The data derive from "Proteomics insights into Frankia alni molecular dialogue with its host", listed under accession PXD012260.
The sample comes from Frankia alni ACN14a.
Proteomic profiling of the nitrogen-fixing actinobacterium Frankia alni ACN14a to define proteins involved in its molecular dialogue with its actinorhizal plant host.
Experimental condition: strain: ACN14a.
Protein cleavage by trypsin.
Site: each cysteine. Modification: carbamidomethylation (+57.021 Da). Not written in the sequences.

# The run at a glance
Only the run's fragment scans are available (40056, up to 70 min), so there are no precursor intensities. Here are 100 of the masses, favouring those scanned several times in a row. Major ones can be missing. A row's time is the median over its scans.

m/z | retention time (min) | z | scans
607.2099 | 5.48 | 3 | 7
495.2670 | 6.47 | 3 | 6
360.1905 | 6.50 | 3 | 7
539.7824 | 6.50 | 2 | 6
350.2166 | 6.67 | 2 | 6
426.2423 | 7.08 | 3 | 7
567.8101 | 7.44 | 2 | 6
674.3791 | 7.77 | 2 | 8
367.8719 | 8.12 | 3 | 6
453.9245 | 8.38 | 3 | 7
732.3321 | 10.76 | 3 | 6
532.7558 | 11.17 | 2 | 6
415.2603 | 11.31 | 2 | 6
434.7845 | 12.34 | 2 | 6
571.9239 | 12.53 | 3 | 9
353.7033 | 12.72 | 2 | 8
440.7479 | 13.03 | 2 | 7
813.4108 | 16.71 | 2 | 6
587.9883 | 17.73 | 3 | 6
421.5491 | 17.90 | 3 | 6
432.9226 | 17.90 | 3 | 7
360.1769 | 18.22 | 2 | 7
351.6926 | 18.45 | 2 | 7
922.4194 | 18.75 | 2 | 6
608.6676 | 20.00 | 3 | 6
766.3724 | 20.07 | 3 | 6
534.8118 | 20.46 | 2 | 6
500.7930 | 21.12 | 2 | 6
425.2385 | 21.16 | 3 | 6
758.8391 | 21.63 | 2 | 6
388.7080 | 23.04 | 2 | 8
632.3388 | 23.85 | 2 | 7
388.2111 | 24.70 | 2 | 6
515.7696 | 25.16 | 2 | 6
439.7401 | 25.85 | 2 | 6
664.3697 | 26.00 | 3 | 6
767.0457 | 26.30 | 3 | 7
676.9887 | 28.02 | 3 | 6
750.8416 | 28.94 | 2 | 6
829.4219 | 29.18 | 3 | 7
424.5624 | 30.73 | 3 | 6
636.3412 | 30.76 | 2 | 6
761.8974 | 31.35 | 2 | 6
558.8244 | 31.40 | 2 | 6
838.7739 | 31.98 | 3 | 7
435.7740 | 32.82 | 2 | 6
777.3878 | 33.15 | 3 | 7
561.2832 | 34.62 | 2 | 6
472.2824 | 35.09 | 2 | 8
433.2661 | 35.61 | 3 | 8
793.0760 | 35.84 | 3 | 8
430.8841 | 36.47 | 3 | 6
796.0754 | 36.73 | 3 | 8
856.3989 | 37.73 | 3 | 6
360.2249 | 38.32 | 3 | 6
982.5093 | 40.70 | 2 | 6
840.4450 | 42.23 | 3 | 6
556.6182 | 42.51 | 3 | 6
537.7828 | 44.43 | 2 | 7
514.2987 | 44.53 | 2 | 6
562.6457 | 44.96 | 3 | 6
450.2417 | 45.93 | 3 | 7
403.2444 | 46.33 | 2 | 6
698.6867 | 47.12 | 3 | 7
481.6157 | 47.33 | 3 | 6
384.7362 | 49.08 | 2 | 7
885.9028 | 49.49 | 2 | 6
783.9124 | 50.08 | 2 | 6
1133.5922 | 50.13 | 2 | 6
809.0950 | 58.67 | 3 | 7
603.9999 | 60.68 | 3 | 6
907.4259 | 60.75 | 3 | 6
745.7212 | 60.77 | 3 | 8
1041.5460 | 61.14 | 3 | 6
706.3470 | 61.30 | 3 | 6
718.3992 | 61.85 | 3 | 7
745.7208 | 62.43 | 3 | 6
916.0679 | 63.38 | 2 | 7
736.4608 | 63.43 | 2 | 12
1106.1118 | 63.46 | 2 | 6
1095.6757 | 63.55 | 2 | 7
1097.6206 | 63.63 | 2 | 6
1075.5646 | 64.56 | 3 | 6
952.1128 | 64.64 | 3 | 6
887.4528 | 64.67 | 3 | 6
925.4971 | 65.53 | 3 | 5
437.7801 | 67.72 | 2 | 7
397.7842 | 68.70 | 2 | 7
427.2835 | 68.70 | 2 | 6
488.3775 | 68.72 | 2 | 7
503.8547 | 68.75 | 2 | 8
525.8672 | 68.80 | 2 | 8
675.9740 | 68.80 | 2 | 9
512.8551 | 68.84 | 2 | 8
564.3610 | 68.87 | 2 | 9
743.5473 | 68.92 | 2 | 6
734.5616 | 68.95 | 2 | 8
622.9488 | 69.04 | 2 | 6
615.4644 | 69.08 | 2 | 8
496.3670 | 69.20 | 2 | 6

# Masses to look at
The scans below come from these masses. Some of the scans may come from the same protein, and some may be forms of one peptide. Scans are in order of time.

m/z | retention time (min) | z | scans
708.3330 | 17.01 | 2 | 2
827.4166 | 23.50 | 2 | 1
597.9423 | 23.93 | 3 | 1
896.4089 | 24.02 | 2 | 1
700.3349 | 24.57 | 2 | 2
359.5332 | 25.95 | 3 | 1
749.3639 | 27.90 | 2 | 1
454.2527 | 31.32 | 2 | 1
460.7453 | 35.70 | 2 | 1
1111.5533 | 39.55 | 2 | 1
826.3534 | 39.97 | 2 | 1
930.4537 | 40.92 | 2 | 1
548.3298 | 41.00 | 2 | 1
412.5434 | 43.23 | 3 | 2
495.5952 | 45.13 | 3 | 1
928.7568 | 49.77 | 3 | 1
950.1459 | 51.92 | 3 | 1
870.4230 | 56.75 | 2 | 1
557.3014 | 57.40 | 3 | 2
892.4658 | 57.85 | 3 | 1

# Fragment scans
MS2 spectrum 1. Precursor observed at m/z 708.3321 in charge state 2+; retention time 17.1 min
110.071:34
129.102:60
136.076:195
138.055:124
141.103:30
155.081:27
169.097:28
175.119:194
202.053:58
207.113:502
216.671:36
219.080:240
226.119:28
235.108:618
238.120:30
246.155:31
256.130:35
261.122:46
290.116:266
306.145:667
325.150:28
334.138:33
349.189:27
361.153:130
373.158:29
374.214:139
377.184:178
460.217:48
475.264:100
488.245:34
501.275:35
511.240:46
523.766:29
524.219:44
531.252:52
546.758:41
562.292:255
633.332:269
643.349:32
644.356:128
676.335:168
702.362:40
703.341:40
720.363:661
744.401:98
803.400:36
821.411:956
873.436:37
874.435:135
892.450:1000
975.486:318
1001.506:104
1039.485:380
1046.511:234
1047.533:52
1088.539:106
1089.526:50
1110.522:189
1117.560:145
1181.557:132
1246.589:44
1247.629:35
Suggested sequence: AYAAM[+15.9949]ATSASTGAAR (prob. 0.99)
Protein: Dihydroxy-acid dehydratase (ilvD, Q0RAS3)
Ion assignments: 892.45: y10, 821.41: y9, 306.15: b3, 720.36: y8, 235.11: b2, 207.11: a2, 1039.49: y11, 975.49: y11-CH4SO, 633.33: y7, 290.12: AAM[+15.9949] internal, 562.29: y6, 219.08: AM[+15.9949] internal, 136.08: immonium Y, 175.12: y1, 1110.52: y12, 377.18: b4, 676.34: precursor-CH4SO++, 1117.56: y13-CH4SO, 374.21: y4, 874.44: y10-H2O, 1181.56: y13, 361.15: AAM[+15.9949]A internal, 475.26: y5, 531.25: b6-CH4SO, 460.22: b5-CH4SO, 511.24: y11-H2O++, 524.22: b5, 546.76: y12-H2O++, 703.34: y8-NH3, 803.40: y9-H2O, 246.16: y2, 349.19: a4

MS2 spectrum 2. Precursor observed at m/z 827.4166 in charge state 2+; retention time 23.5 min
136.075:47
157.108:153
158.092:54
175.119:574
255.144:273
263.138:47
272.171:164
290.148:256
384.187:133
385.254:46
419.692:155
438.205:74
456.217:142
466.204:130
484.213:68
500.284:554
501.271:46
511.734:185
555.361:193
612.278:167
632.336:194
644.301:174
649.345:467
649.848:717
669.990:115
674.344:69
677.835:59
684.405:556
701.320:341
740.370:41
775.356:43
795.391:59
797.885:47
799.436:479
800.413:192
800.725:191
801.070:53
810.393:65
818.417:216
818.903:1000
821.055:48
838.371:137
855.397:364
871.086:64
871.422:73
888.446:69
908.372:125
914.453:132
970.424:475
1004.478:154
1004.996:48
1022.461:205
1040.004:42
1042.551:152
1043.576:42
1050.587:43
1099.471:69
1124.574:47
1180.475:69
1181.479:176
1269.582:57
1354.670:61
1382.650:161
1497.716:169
Suggested sequence: RYYEKDDEAVLPR (prob. 0.99)
Protein: Dihydroxy-acid dehydratase (ilvD, Q0RAS3)
Ion assignments: 818.90: precursor-NH3++, 175.12: y1, 684.41: y6, 799.44: y7, 970.42: b7, 855.40: b6, 255.14: y2-NH3, 818.42: precursor-H2O++, 555.36: y5, 1497.72: y12, 612.28: b4, 272.17: y2, 1382.65: b11, 419.69: b6-NH3++, 157.11: y1-H2O, 1042.55: y9, 838.37: b6-NH3, 914.45: y8, 466.20: b3-NH3, 1099.47: b8, 1354.67: a11, 1269.58: b10, 158.09: y1-NH3, 136.08: immonium Y, 385.25: y3, 740.37: b5

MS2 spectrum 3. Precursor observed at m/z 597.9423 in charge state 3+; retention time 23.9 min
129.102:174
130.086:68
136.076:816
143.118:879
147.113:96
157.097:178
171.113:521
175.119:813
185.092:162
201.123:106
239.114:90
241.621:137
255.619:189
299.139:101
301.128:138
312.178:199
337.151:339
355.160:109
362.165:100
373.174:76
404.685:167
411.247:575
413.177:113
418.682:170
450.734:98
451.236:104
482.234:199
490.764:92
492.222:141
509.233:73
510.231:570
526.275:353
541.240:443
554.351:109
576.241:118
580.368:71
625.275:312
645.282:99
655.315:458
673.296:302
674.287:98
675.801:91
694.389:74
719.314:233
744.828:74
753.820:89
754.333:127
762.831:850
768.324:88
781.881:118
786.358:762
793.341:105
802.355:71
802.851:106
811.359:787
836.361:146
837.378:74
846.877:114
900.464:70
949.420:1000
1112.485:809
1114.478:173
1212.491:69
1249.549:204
Suggested sequence: VAPSSTHYYMEDVHR (prob. 0.99)
Protein: Dihydroxy-acid dehydratase (ilvD, Q0RAS3)
Ion assignments: 949.42: y7, 143.12: a2, 762.83: y12++, 136.08: immonium Y, 175.12: y1, 1112.49: y8, 811.36: y13++, 786.36: y6, 411.25: y3, 510.23: PSSTH internal, 171.11: b2, 655.32: y5, 541.24: y13+++, 526.28: y4, 625.28: y9++, 673.30: PSSTHY internal, 719.31: y11++, 1249.55: y9, 312.18: y2, 157.10: PS-CO internal, 185.09: PS internal, 301.13: HY internal, 846.88: y14++, 413.18: SSTH internal, 802.85: y13-NH3++, 675.80: y10++, 239.11: TH internal, 753.82: y12-H2O++, 373.17: PSST internal, 802.36: y13-H2O++

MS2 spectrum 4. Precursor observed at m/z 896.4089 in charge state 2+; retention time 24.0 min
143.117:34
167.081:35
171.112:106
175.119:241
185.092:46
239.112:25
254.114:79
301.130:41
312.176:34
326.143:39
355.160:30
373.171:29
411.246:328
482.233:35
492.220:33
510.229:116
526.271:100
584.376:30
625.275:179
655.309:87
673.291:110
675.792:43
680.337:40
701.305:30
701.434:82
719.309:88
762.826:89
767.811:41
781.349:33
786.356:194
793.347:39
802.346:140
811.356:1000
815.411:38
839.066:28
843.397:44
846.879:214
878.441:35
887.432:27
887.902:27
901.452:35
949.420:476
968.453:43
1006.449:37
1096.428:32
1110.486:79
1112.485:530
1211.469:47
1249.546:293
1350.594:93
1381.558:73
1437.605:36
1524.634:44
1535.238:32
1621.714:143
The same neutral mass as scan 3, in a different charge state and at about the same time. Recurring here: that scan's y8, y9, y9++, y10++, y11++, y12++, y13++ and y14++.
Suggested sequence: VAPSSTHYYMEDVHR (prob. 0.99)
Protein: Dihydroxy-acid dehydratase (ilvD, Q0RAS3)
Ion assignments: 811.36: y13++, 1112.49: y8, 949.42: y7, 411.25: y3, 1249.55: y9, 175.12: y1, 846.88: y14++, 786.36: y6, 625.28: y9++, 1621.71: y13, 802.35: y13-H2O++, 510.23: PSSTH internal, 673.29: PSSTHY internal, 171.11: b2, 526.27: y4, 1350.59: y10, 762.83: y12++, 719.31: y11++, 655.31: y5, 1381.56: b12, 185.09: PS internal, 843.40: b8, 1524.63: y12, 675.79: y10++, 301.13: HY internal, 680.34: b7, 326.14: STH internal, 1006.45: b9, 1437.61: y11, 167.08: PS-H2O internal, 312.18: y2, 143.12: a2, 373.17: PSST internal, 887.90: precursor-NH3++, 239.11: TH internal

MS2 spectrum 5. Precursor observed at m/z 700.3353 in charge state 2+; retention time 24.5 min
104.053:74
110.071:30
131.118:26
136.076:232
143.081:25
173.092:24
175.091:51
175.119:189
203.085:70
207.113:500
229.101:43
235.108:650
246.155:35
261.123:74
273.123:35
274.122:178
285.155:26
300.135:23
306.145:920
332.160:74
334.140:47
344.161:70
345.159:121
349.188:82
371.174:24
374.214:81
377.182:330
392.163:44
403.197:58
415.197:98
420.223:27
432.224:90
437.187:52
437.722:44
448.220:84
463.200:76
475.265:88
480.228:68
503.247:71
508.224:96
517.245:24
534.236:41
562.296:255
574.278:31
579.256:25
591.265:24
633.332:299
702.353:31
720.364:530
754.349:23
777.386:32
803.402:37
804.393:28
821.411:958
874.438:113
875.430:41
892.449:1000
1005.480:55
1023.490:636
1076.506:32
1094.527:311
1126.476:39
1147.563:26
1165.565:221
Against scan 1, this peptide measures about 15.99 Da lighter. Shared peaks include scan 1's y2, y4, y5, y6, y7, y8, y9 and y10. Moved by the same mass: that scan's b5 to 508.22, y11 to 1023.49, y12 to 1094.53, y13 to 1165.57.
Suggested sequence: AYAAMATSASTGAAR (prob. 0.99)
Protein: Dihydroxy-acid dehydratase (ilvD, Q0RAS3)
Ion assignments: 892.45: y10, 821.41: y9, 306.15: b3, 235.11: b2, 1023.49: y11, 720.36: y8, 207.11: a2, 377.18: b4, 1094.53: y12, 633.33: y7, 562.30: y6, 136.08: immonium Y, 1165.57: y13, 175.12: y1, 274.12: AAM internal, 345.16: AAMA internal, 874.44: y10-H2O, 508.22: b5, 475.27: y5, 349.19: a4, 374.21: y4, 104.05: immonium M, 503.25: y11-H2O++, 203.09: AM internal, 480.23: a5, 1005.48: y11-H2O, 437.19: YAAM internal, 175.09: AM-CO internal, 437.72: y10-H2O++, 875.43: y10-NH3, 803.40: y9-H2O, 246.16: y2, 1076.51: y12-H2O, 702.35: y8-H2O, 574.28: y13-H2O++, 804.39: y9-NH3, 1147.56: y13-H2O, 143.08: AA internal, 579.26: b6, 173.09: AT internal

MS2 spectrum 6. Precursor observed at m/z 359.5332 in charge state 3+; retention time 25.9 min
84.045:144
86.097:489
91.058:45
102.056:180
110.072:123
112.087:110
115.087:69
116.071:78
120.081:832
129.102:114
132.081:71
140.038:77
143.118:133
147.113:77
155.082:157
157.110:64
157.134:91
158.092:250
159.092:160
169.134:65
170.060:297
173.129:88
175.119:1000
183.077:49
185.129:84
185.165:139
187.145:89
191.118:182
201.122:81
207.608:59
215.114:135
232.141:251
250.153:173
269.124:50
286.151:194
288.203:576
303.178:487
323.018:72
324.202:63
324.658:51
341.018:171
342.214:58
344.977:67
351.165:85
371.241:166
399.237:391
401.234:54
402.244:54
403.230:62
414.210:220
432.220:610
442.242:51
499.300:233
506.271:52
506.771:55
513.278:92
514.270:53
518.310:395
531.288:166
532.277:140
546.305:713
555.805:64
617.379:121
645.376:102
Suggested sequence: RELFVEAGR (prob. 0.99)
Protein: Dihydroxy-acid dehydratase (ilvD, Q0RAS3)
Ion assignments: 175.12: y1, 120.08: immonium F, 546.31: b4, 432.22: y4, 86.10: immonium L/I, 303.18: y3, 518.31: a4, 399.24: b3, 232.14: y2, 158.09: y1-NH3, 414.21: y4-H2O, 286.15: b2, 191.12: b3-H2O++, 102.06: immonium E, 531.29: y5, 371.24: a3, 84.05: immonium E-H2O, 215.11: y2-NH3, 617.38: a5, 112.09: immonium R-NH3, 645.38: b5, 513.28: y5-H2O, 157.11: y1-H2O, 207.61: y4-H2O++, 269.12: b2-NH3

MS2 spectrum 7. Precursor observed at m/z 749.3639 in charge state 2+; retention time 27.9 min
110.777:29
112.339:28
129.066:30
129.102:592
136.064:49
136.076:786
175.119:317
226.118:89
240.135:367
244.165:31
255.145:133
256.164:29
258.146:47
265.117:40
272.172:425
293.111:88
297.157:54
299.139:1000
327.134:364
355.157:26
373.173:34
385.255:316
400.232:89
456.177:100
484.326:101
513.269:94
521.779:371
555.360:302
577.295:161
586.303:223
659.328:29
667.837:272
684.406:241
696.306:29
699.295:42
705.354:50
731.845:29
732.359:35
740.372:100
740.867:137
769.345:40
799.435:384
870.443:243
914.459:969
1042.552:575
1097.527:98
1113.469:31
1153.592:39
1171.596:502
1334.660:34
Compared with scan 2, the neutral mass is about 156.11 Da lighter. Recurring here: that scan's y1, y2, y3, y5, y6, y7, y8 and y9. Shifted by that mass: scan 2's b4 to 456.18 (b3 here), b6 to 699.30 (b5 here), b10 to 1113.47 (b9 here).
Suggested sequence: YYEKDDEAVLPR (prob. 0.99)
Protein: Dihydroxy-acid dehydratase (ilvD, Q0RAS3)
Ion assignments: 299.14: a2, 914.46: y8, 136.08: immonium Y, 1042.55: y9, 1171.60: y10, 272.17: y2, 799.44: y7, 521.78: y9++, 240.14: EK-H2O internal, 327.13: b2, 175.12: y1, 385.26: y3, 555.36: y5, 667.84: y11++, 684.41: y6, 586.30: y10++, 577.30: y10-H2O++, 255.15: y2-NH3, 484.33: y4, 456.18: b3, 513.27: y9-NH3++, 293.11: YE internal, 258.15: EK internal, 699.30: b5, 265.12: YE-CO internal, 1153.59: y10-H2O, 1334.66: y11, 373.17: EKD internal, 1113.47: b9, 659.33: y11-NH3++

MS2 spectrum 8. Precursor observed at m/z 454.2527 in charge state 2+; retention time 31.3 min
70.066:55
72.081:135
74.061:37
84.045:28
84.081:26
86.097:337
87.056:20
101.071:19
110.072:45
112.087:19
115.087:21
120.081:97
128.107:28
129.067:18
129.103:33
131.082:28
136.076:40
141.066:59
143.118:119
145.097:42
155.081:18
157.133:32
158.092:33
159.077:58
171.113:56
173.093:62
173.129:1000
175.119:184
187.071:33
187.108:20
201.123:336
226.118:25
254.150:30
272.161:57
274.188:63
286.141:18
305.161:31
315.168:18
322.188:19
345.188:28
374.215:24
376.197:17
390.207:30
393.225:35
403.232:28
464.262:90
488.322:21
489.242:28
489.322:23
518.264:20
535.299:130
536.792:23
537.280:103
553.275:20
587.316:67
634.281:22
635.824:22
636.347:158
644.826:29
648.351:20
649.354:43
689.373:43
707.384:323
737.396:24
Suggested sequence: SIATAAAFR (prob. 0.99)
Protein: Dihydroxy-acid dehydratase (ilvD, Q0RAS3)
Ion assignments: 173.13: a2, 86.10: immonium L/I, 201.12: b2, 707.38: y7, 175.12: y1, 636.35: y6, 535.30: y5, 120.08: immonium F, 464.26: y4, 173.09: AT internal, 272.16: b3, 689.37: y7-H2O, 145.10: AT-CO internal, 74.06: immonium T, 393.23: y3, 158.09: y1-NH3, 305.16: y2-NH3, 254.15: b3-H2O, 345.19: y7-H2O++, 112.09: immonium R-NH3, 322.19: y2, 315.17: ATAA internal, 155.08: AT-H2O internal, 376.20: y3-NH3

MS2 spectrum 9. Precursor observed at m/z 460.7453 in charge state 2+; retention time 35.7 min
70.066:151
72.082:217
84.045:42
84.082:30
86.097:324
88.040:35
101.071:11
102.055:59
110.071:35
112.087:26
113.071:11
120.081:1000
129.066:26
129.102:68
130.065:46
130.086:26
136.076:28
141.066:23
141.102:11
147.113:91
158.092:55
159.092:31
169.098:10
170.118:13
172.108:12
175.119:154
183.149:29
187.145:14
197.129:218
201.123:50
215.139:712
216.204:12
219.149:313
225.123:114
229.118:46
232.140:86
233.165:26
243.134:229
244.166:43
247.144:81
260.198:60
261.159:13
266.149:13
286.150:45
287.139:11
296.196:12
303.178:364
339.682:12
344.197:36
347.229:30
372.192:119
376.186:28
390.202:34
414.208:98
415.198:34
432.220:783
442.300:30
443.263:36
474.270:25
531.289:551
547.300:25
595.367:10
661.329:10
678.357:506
Against scan 6, this peptide measures about 156.10 Da lighter. The peaks in common include that scan's y1, y2, y3, y4 and y5. Moved by the same mass: that scan's b3 to 243.13 (b2 here), b4 to 390.20 (b3 here).
Suggested sequence: ELFVEAGR (prob. 0.99)
Protein: Dihydroxy-acid dehydratase (ilvD, Q0RAS3)
Ion assignments: 120.08: immonium F, 432.22: y4, 215.14: a2, 531.29: y5, 678.36: y6, 303.18: y3, 86.10: immonium L/I, 219.15: FV-CO internal, 243.13: b2, 72.08: immonium V, 175.12: y1, 372.19: b3-H2O, 225.12: b2-H2O, 414.21: y4-H2O, 232.14: y2, 247.14: FV internal, 102.06: a1, 158.09: y1-NH3, 201.12: VE-CO internal, 229.12: VE internal, 286.15: y3-NH3, 84.05: immonium E-H2O, 415.20: y4-NH3, 390.20: b3, 376.19: FVE internal, 233.17: LF-CO internal, 112.09: immonium R-NH3, 129.07: AG internal, 261.16: LF internal, 266.15: y5++, 339.68: y6++, 101.07: AG-CO internal, 661.33: y6-NH3

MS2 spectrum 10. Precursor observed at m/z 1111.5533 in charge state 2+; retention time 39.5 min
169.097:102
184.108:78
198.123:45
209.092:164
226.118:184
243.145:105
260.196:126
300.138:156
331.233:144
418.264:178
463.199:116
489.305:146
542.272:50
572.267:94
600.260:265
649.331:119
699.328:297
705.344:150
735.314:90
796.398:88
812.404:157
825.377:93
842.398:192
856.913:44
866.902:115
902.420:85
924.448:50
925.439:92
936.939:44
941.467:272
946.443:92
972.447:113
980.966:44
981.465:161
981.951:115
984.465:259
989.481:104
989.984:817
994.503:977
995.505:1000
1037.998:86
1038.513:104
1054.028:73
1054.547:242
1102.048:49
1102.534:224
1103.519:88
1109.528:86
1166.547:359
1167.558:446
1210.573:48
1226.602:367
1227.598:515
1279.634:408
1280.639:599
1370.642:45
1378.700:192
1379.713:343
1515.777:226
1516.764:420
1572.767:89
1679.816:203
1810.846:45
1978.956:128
Suggested sequence: none found

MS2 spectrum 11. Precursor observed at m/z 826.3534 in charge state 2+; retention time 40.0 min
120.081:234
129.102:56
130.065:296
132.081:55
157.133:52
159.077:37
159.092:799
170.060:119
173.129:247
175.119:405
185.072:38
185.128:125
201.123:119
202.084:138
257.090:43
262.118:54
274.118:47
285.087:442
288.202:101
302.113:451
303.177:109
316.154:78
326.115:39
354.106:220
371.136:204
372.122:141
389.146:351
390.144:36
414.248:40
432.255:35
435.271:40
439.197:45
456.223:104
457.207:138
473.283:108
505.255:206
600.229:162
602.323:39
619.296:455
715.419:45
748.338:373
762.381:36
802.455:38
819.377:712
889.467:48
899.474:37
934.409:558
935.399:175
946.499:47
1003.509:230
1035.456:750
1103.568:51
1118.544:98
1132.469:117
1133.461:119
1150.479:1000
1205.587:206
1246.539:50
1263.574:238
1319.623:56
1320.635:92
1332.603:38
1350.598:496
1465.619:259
Suggested sequence: WDSLDTDAENGCIR (prob. 0.99)
Protein: Dihydroxy-acid dehydratase (ilvD, Q0RAS3)
Ion assignments: 1150.48: y10, 159.09: immonium W, 1035.46: y9, 819.38: y7, 934.41: y8, 1350.60: y12, 619.30: y5, 302.11: b2, 175.12: y1, 748.34: y6, 389.15: b3, 1465.62: y13, 173.13: SL-CO internal, 1263.57: y11, 505.26: y4, 371.14: b3-H2O, 1133.46: y10-NH3, 201.12: SL internal, 1132.47: y10-H2O, 288.20: y2, 1246.54: y11-NH3, 274.12: a2

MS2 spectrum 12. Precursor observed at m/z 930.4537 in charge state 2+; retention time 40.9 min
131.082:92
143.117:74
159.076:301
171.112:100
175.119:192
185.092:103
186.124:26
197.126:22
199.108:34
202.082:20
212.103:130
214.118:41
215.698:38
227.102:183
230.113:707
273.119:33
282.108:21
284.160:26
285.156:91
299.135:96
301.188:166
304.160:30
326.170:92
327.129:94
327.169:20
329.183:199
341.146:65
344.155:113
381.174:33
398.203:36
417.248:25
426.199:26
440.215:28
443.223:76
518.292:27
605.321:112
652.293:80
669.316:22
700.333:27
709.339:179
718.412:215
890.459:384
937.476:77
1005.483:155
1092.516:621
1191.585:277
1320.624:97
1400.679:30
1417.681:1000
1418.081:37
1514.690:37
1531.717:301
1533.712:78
Suggested sequence: SAAVNPEVSDGDLSTIER (prob. 0.99)
Protein: Dihydroxy-acid dehydratase (ilvD, Q0RAS3)
Ion assignments: 1417.68: y13, 230.11: b3, 1092.52: y10, 890.46: y8, 159.08: b2, 1531.72: y14, 1191.59: y11, 718.41: y6, 329.18: b4, 175.12: y1, 227.10: PE internal, 709.34: y13++, 301.19: a4, 1005.48: y9, 212.10: b3-H2O, 605.32: y5, 171.11: AV internal, 1320.62: y12, 326.17: PEV internal, 131.08: a2, 285.16: AVN internal, 652.29: b7-NH3, 443.22: b5, 143.12: AV-CO internal, 341.15: NPE internal, 214.12: VN internal, 1514.69: y14-NH3, 199.11: PE-CO internal, 304.16: y2, 440.22: VNPE internal, 518.29: y4, 700.33: y13-H2O++, 186.12: VN-CO internal, 426.20: b5-NH3, 417.25: y3, 669.32: b7

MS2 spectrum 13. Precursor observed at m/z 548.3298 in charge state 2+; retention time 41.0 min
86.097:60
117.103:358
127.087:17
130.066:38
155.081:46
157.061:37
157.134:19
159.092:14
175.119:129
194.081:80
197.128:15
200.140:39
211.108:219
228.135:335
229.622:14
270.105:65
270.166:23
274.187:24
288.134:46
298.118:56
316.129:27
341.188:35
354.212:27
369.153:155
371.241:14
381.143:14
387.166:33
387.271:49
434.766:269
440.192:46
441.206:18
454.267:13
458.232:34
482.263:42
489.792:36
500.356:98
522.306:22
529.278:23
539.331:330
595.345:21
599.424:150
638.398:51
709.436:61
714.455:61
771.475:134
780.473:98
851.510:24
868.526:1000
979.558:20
Suggested sequence: VQPGDVIIVR (prob. 0.99)
Protein: Dihydroxy-acid dehydratase (ilvD, Q0RAS3)
Ion assignments: 868.53: y8, 228.14: b2, 434.77: y8++, 211.11: b2-NH3, 599.42: y5, 771.48: y7, 175.12: y1, 500.36: y4, 714.46: y6, 86.10: immonium L/I, 387.27: y3, 155.08: PG internal, 482.26: PGDVI internal, 200.14: a2, 489.79: y9-H2O++, 274.19: y2, 595.35: PGDVII internal, 979.56: y9-NH3, 127.09: PG-CO internal
Probably co-isolated: EWAAVPAPVR (2+, m/z 548.30): 316.13: b2, 371.24: y3, 387.17: b3, 539.33: y5, 638.40: y6, 709.44: y7, 780.47: y8

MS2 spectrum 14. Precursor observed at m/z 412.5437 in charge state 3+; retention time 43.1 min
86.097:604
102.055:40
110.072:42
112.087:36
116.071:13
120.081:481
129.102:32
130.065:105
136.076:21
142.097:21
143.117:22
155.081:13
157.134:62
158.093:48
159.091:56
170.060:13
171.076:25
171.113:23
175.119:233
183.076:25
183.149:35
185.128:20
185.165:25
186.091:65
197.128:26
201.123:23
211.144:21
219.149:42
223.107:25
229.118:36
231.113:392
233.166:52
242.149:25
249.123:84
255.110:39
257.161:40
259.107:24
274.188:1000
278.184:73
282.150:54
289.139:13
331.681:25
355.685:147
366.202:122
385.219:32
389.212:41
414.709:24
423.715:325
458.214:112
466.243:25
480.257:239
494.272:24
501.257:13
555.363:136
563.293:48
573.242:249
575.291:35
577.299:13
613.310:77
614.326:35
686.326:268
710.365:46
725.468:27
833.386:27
Suggested sequence: EFLDRWDVR (prob. 0.99)
Protein: Dihydroxy-acid dehydratase (ilvD, Q0RAS3)
Ion assignments: 274.19: y2, 86.10: immonium L/I, 120.08: immonium F, 423.72: y6++, 573.24: DRWD internal, 480.26: y7++, 175.12: y1, 366.20: y5++, 458.21: DRW internal, 249.12: a2, 159.09: immonium W, 158.09: y1-NH3, 389.21: y3, 102.06: a1, 257.16: y2-NH3, 229.12: LD internal, 112.09: immonium R-NH3, 575.29: y4, 385.22: LDR internal, 414.71: y6-H2O++, 259.11: b2-H2O, 201.12: LD-CO internal

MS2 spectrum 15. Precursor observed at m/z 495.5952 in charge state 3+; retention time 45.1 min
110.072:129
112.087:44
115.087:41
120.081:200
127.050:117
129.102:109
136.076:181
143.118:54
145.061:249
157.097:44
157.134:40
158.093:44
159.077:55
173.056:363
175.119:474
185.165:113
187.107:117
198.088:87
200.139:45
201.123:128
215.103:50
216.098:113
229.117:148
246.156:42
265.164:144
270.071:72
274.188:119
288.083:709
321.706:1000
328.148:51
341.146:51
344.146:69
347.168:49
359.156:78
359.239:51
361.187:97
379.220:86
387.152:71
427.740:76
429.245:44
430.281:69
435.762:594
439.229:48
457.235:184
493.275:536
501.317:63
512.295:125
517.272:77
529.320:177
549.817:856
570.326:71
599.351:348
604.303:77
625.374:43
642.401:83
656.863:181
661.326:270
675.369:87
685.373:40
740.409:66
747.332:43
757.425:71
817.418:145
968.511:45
Suggested sequence: DGDVIDIDIPTRR (prob. 0.99)
Protein: Dihydroxy-acid dehydratase (ilvD, Q0RAS3)
Ion assignments: 321.71: y5++, 549.82: y9++, 288.08: b3, 435.76: y7++, 493.28: y8++, 175.12: y1, 173.06: b2, 599.35: y10++, 145.06: a2, 656.86: y11++, 529.32: y4, 229.12: ID internal, 265.16: y4++, 201.12: ID-CO internal, 512.30: y4-NH3, 187.11: DV-CO internal, 379.22: y6++, 642.40: y5, 359.16: a4, 270.07: b3-H2O, 387.15: b4, 757.43: y6, 344.15: DID internal, 740.41: y6-NH3, 215.10: DV internal, 968.51: y8-NH3, 158.09: y1-NH3, 112.09: immonium R-NH3, 625.37: y5-NH3, 685.37: y12++
Probably co-isolated: TGAAGVIVGVGSGLGDR (3+, m/z 495.94): 159.08: b2, 347.17: y3, 517.27: y5, 570.33: b7, 604.30: y6, 661.33: y7, 817.42: y9

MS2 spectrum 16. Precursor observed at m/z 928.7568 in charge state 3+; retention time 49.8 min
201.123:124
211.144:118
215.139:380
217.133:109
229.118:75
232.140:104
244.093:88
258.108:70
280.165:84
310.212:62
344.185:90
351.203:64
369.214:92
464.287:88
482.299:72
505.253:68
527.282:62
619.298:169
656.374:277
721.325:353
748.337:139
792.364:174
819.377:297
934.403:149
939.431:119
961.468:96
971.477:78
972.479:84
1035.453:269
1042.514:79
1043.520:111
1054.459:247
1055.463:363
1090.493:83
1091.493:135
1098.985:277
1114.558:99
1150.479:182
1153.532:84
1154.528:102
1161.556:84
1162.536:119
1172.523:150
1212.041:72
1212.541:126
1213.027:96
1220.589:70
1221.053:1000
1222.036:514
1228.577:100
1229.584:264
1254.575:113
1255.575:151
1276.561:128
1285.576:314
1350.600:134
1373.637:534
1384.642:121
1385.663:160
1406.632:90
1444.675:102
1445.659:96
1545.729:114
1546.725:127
Compared with scan 11, this peptide measures about 1132.56 Da heavier. Recurring here: that scan's y4, y5, y6, y7, y8, y9, y10 and y12.
Suggested sequence: TIEPFSSTNRWDSLDTDAENGCIR (prob. 0.99)
Protein: Dihydroxy-acid dehydratase (ilvD, Q0RAS3)
Ion assignments: 1221.05: y21++, 215.14: b2, 1055.46: y18++, 1285.58: y22++, 819.38: y7, 1098.99: y19++, 1035.45: y9, 1150.48: y10, 619.30: y5, 1172.52: y20++, 934.40: y8, 748.34: y6, 1350.60: y12, 1276.56: y22-H2O++, 1212.54: y21-NH3++, 201.12: SL internal, 344.19: b3, 244.09: EN internal, 1212.04: y21-H2O++, 505.25: y4
Probably co-isolated: DIDQETVDFAPNYDGR (2+, m/z 927.91): 229.12: b2, 232.14: y2, 721.33: y6, 792.36: y7, 939.43: y8, 1054.46: y9, 1153.53: y10, 1254.58: y11

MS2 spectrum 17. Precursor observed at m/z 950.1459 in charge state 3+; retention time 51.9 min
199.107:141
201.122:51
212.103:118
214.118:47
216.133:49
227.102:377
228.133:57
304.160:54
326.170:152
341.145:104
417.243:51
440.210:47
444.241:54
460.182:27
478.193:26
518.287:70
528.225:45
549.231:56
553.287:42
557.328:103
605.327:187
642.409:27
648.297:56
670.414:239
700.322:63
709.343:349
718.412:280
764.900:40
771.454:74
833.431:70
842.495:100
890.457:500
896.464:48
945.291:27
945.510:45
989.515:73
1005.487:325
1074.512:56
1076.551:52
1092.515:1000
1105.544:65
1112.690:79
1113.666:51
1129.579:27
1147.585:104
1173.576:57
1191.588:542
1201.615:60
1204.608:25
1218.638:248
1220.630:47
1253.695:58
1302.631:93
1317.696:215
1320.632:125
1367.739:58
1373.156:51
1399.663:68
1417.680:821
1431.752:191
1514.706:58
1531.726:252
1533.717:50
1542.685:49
Against scan 12, the neutral mass is about 988.52 Da heavier. The peaks in common include scan 12's y8, y9, y10, y11, y12, y13, y13++ and y14. Moved by the same mass: that scan's b2 to 1147.59 (b11 here), b3 to 1218.64 (b12 here), b4 to 1317.70 (b13 here), b5 to 1431.75 (b14 here).
Suggested sequence: SKLDLITAM[+15.9949]SAAVNPEVSDGDLSTIER (prob. 0.99)
Protein: Dihydroxy-acid dehydratase (ilvD, Q0RAS3)
Ion assignments: 1092.52: y10, 1417.68: y13, 1191.59: y11, 890.46: y8, 227.10: PE internal, 709.34: y13++, 1005.49: y9, 718.41: y6, 1531.73: y14, 1218.64: b12, 670.41: b6, 1317.70: b13, 1431.75: b14, 605.33: y5, 326.17: PEV internal, 199.11: b2-NH3, 1320.63: y12, 212.10: NP internal, 341.15: NPE internal, 1147.59: b11, 557.33: b5, 842.50: b8, 1302.63: y12-H2O, 771.45: b7, 989.52: b9, 518.29: y4, 833.43: y7, 1399.66: y13-H2O, 1201.62: b12-NH3, 1514.71: y14-NH3, 1173.58: y11-H2O, 1074.51: y10-H2O, 444.24: b4, 304.16: y2, 1076.55: b10, 201.12: LS internal, 417.24: y3, 216.13: b2, 440.21: VNPE internal, 214.12: VN internal, 528.23: PEVSD internal, 764.90: b15++, 1129.58: b11-H2O

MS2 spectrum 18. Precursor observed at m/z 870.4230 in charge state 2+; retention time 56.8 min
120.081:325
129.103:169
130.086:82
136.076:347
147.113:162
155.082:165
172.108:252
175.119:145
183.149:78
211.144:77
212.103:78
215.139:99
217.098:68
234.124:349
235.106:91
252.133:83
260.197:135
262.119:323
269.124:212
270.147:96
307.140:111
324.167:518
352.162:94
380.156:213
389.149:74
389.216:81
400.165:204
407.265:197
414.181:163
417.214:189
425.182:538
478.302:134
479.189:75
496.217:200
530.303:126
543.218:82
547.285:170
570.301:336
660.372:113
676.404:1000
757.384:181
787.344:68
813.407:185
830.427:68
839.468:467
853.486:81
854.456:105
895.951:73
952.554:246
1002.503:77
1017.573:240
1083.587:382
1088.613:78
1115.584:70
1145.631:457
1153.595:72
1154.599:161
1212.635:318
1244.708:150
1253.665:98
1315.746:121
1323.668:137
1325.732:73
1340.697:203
Suggested sequence: GGPGMQEMLYPTAFLK (prob. 0.90)
Protein: Dihydroxy-acid dehydratase (ilvD, Q0RAS3)
Ion assignments: 676.40: y6, 839.47: y7, 1083.59: y9, 136.08: immonium Y, 120.08: immonium F, 1212.64: y10, 952.55: y8, 269.12: b4, 400.17: b5, 1340.70: y11, 407.27: y3, 417.21: PTAF internal, 813.41: y14++, 129.10: y1-H2O, 414.18: PGMQ internal, 147.11: y1, 1323.67: y11-NH3, 260.20: y2, 478.30: y4, 270.15: PTA internal, 252.13: PTA-H2O internal, 130.09: y1-NH3, 212.10: b3, 389.15: MQE internal
Probably co-isolated: NFYAVGAFPLLNQSAK (2+, m/z 870.47): 262.12: b2, 425.18: b3, 496.22: b4, 547.29: y5, 660.37: y6, 1017.57: y9, 1088.61: y10, 1145.63: y11, 1244.71: y12

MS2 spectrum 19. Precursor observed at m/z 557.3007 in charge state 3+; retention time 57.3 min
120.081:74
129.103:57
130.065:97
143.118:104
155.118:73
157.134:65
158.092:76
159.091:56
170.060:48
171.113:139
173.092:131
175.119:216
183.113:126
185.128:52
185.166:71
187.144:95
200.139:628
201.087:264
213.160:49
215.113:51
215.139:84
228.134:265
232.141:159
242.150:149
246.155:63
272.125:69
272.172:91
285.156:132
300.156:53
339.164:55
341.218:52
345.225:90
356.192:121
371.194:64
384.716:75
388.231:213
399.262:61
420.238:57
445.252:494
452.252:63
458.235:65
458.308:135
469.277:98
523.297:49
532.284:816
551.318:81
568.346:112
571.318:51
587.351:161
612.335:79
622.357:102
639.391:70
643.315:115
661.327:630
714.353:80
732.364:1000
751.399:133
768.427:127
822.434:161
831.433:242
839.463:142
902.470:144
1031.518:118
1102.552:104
Suggested sequence: NLGALVAEAVAESGGVGR (prob. 0.99)
Protein: Dihydroxy-acid dehydratase (ilvD, Q0RAS3)
Ion assignments: 732.36: y8, 532.28: y6, 661.33: y7, 200.14: a2, 445.25: y5, 228.13: b2, 201.09: AE internal, 831.43: y9, 175.12: y1, 388.23: y4, 822.43: b9-NH3, 232.14: y2, 242.15: LGA internal, 902.47: y10, 839.46: b9, 171.11: LG internal, 751.40: b8-NH3, 285.16: b3, 173.09: AE-CO internal, 768.43: b8, 356.19: b4, 1031.52: y11, 643.32: y7-H2O, 568.35: b6, 143.12: LG-CO internal, 1102.55: y12, 622.36: b7-NH3, 469.28: b5, 551.32: b6-NH3, 714.35: y8-H2O, 158.09: y1-NH3, 185.17: LV-CO internal, 272.13: AEA internal, 157.13: AL-CO internal, 371.19: VAEA internal, 452.25: b5-NH3, 339.16: b4-NH3, 300.16: VAE internal, 341.22: GALV internal, 185.13: AL internal, 215.11: y2-NH3, 213.16: LV internal
Probably co-isolated: TLLAIETDDLELVAR (3+, m/z 557.98): 215.14: b2, 246.16: y2, 345.23: y3, 399.26: b4, 458.31: y4, 587.35: y5

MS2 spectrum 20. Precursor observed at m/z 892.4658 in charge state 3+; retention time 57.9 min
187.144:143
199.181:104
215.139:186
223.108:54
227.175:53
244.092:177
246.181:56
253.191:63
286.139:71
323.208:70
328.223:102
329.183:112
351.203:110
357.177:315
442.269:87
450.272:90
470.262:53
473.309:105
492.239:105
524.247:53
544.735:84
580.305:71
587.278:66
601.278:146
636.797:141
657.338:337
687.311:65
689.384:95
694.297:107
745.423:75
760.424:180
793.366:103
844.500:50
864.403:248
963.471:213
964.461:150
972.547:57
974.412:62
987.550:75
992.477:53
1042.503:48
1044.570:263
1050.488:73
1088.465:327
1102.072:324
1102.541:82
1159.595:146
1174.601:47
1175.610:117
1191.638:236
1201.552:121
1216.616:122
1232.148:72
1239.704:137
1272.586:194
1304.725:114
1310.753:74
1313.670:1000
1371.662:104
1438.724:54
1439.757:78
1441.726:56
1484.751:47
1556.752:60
Suggested sequence: SVEHAYSAEGGLAVLFGNLATDGAVVK (prob. 0.90)
Protein: Dihydroxy-acid dehydratase (ilvD, Q0RAS3)
Ion assignments: 1088.47: b11, 357.18: EGGL internal, 1044.57: y11, 1191.64: y12, 1272.59: b13, 760.42: y8, 244.09: EGG internal, 601.28: b12++, 636.80: b13++, 1201.55: b12, 1304.73: y13, 473.31: y5, 1371.66: b14, 328.22: y3-NH3, 689.38: y7, 544.74: b11++, 987.55: y10, 687.31: b6, 246.18: y2, 524.25: b5, 1174.60: y12-NH3, 1484.75: b15

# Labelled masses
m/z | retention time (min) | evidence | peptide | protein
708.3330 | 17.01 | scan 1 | AYAAM[+15.9949]ATSASTGAAR | ilvD
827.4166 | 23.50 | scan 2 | RYYEKDDEAVLPR | ilvD
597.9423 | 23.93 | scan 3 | VAPSSTHYYMEDVHR | ilvD
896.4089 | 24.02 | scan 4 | VAPSSTHYYMEDVHR | ilvD
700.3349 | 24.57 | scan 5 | AYAAMATSASTGAAR | ilvD
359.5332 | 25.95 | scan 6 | RELFVEAGR | ilvD
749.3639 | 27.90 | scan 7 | YYEKDDEAVLPR | ilvD
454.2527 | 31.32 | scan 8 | SIATAAAFR | ilvD
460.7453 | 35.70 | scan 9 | ELFVEAGR | ilvD
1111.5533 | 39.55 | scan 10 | no label | -
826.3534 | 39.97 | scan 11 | WDSLDTDAENGCIR | ilvD
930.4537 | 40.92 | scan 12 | SAAVNPEVSDGDLSTIER | ilvD
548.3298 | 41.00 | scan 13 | VQPGDVIIVR | ilvD
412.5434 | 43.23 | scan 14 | EFLDRWDVR | ilvD
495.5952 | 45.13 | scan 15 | DGDVIDIDIPTRR | ilvD
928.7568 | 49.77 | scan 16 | TIEPFSSTNRWDSLDTDAENGCIR | ilvD
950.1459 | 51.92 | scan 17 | SKLDLITAM[+15.9949]SAAVNPEVSDGDLSTIER | ilvD
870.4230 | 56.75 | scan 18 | GGPGMQEMLYPTAFLK | ilvD
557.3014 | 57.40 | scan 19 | NLGALVAEAVAESGGVGR | ilvD
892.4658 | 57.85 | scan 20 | SVEHAYSAEGGLAVLFGNLATDGAVVK | ilvD

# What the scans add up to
- Scans 1, 2, 3, 4, 5, 6, 7, 8, 9, 11, 12, 13, 14, 15, 16, 17, 18, 19 and 20: 17 peptides of Dihydroxy-acid dehydratase (ilvD, Q0RAS3). These scans cover residues 41-58, 148-174, 217-225, 233-254, 302-316, 347-355, 376-426, 459-468, 474-489, 532-544 and 582-596 of its 603 residues.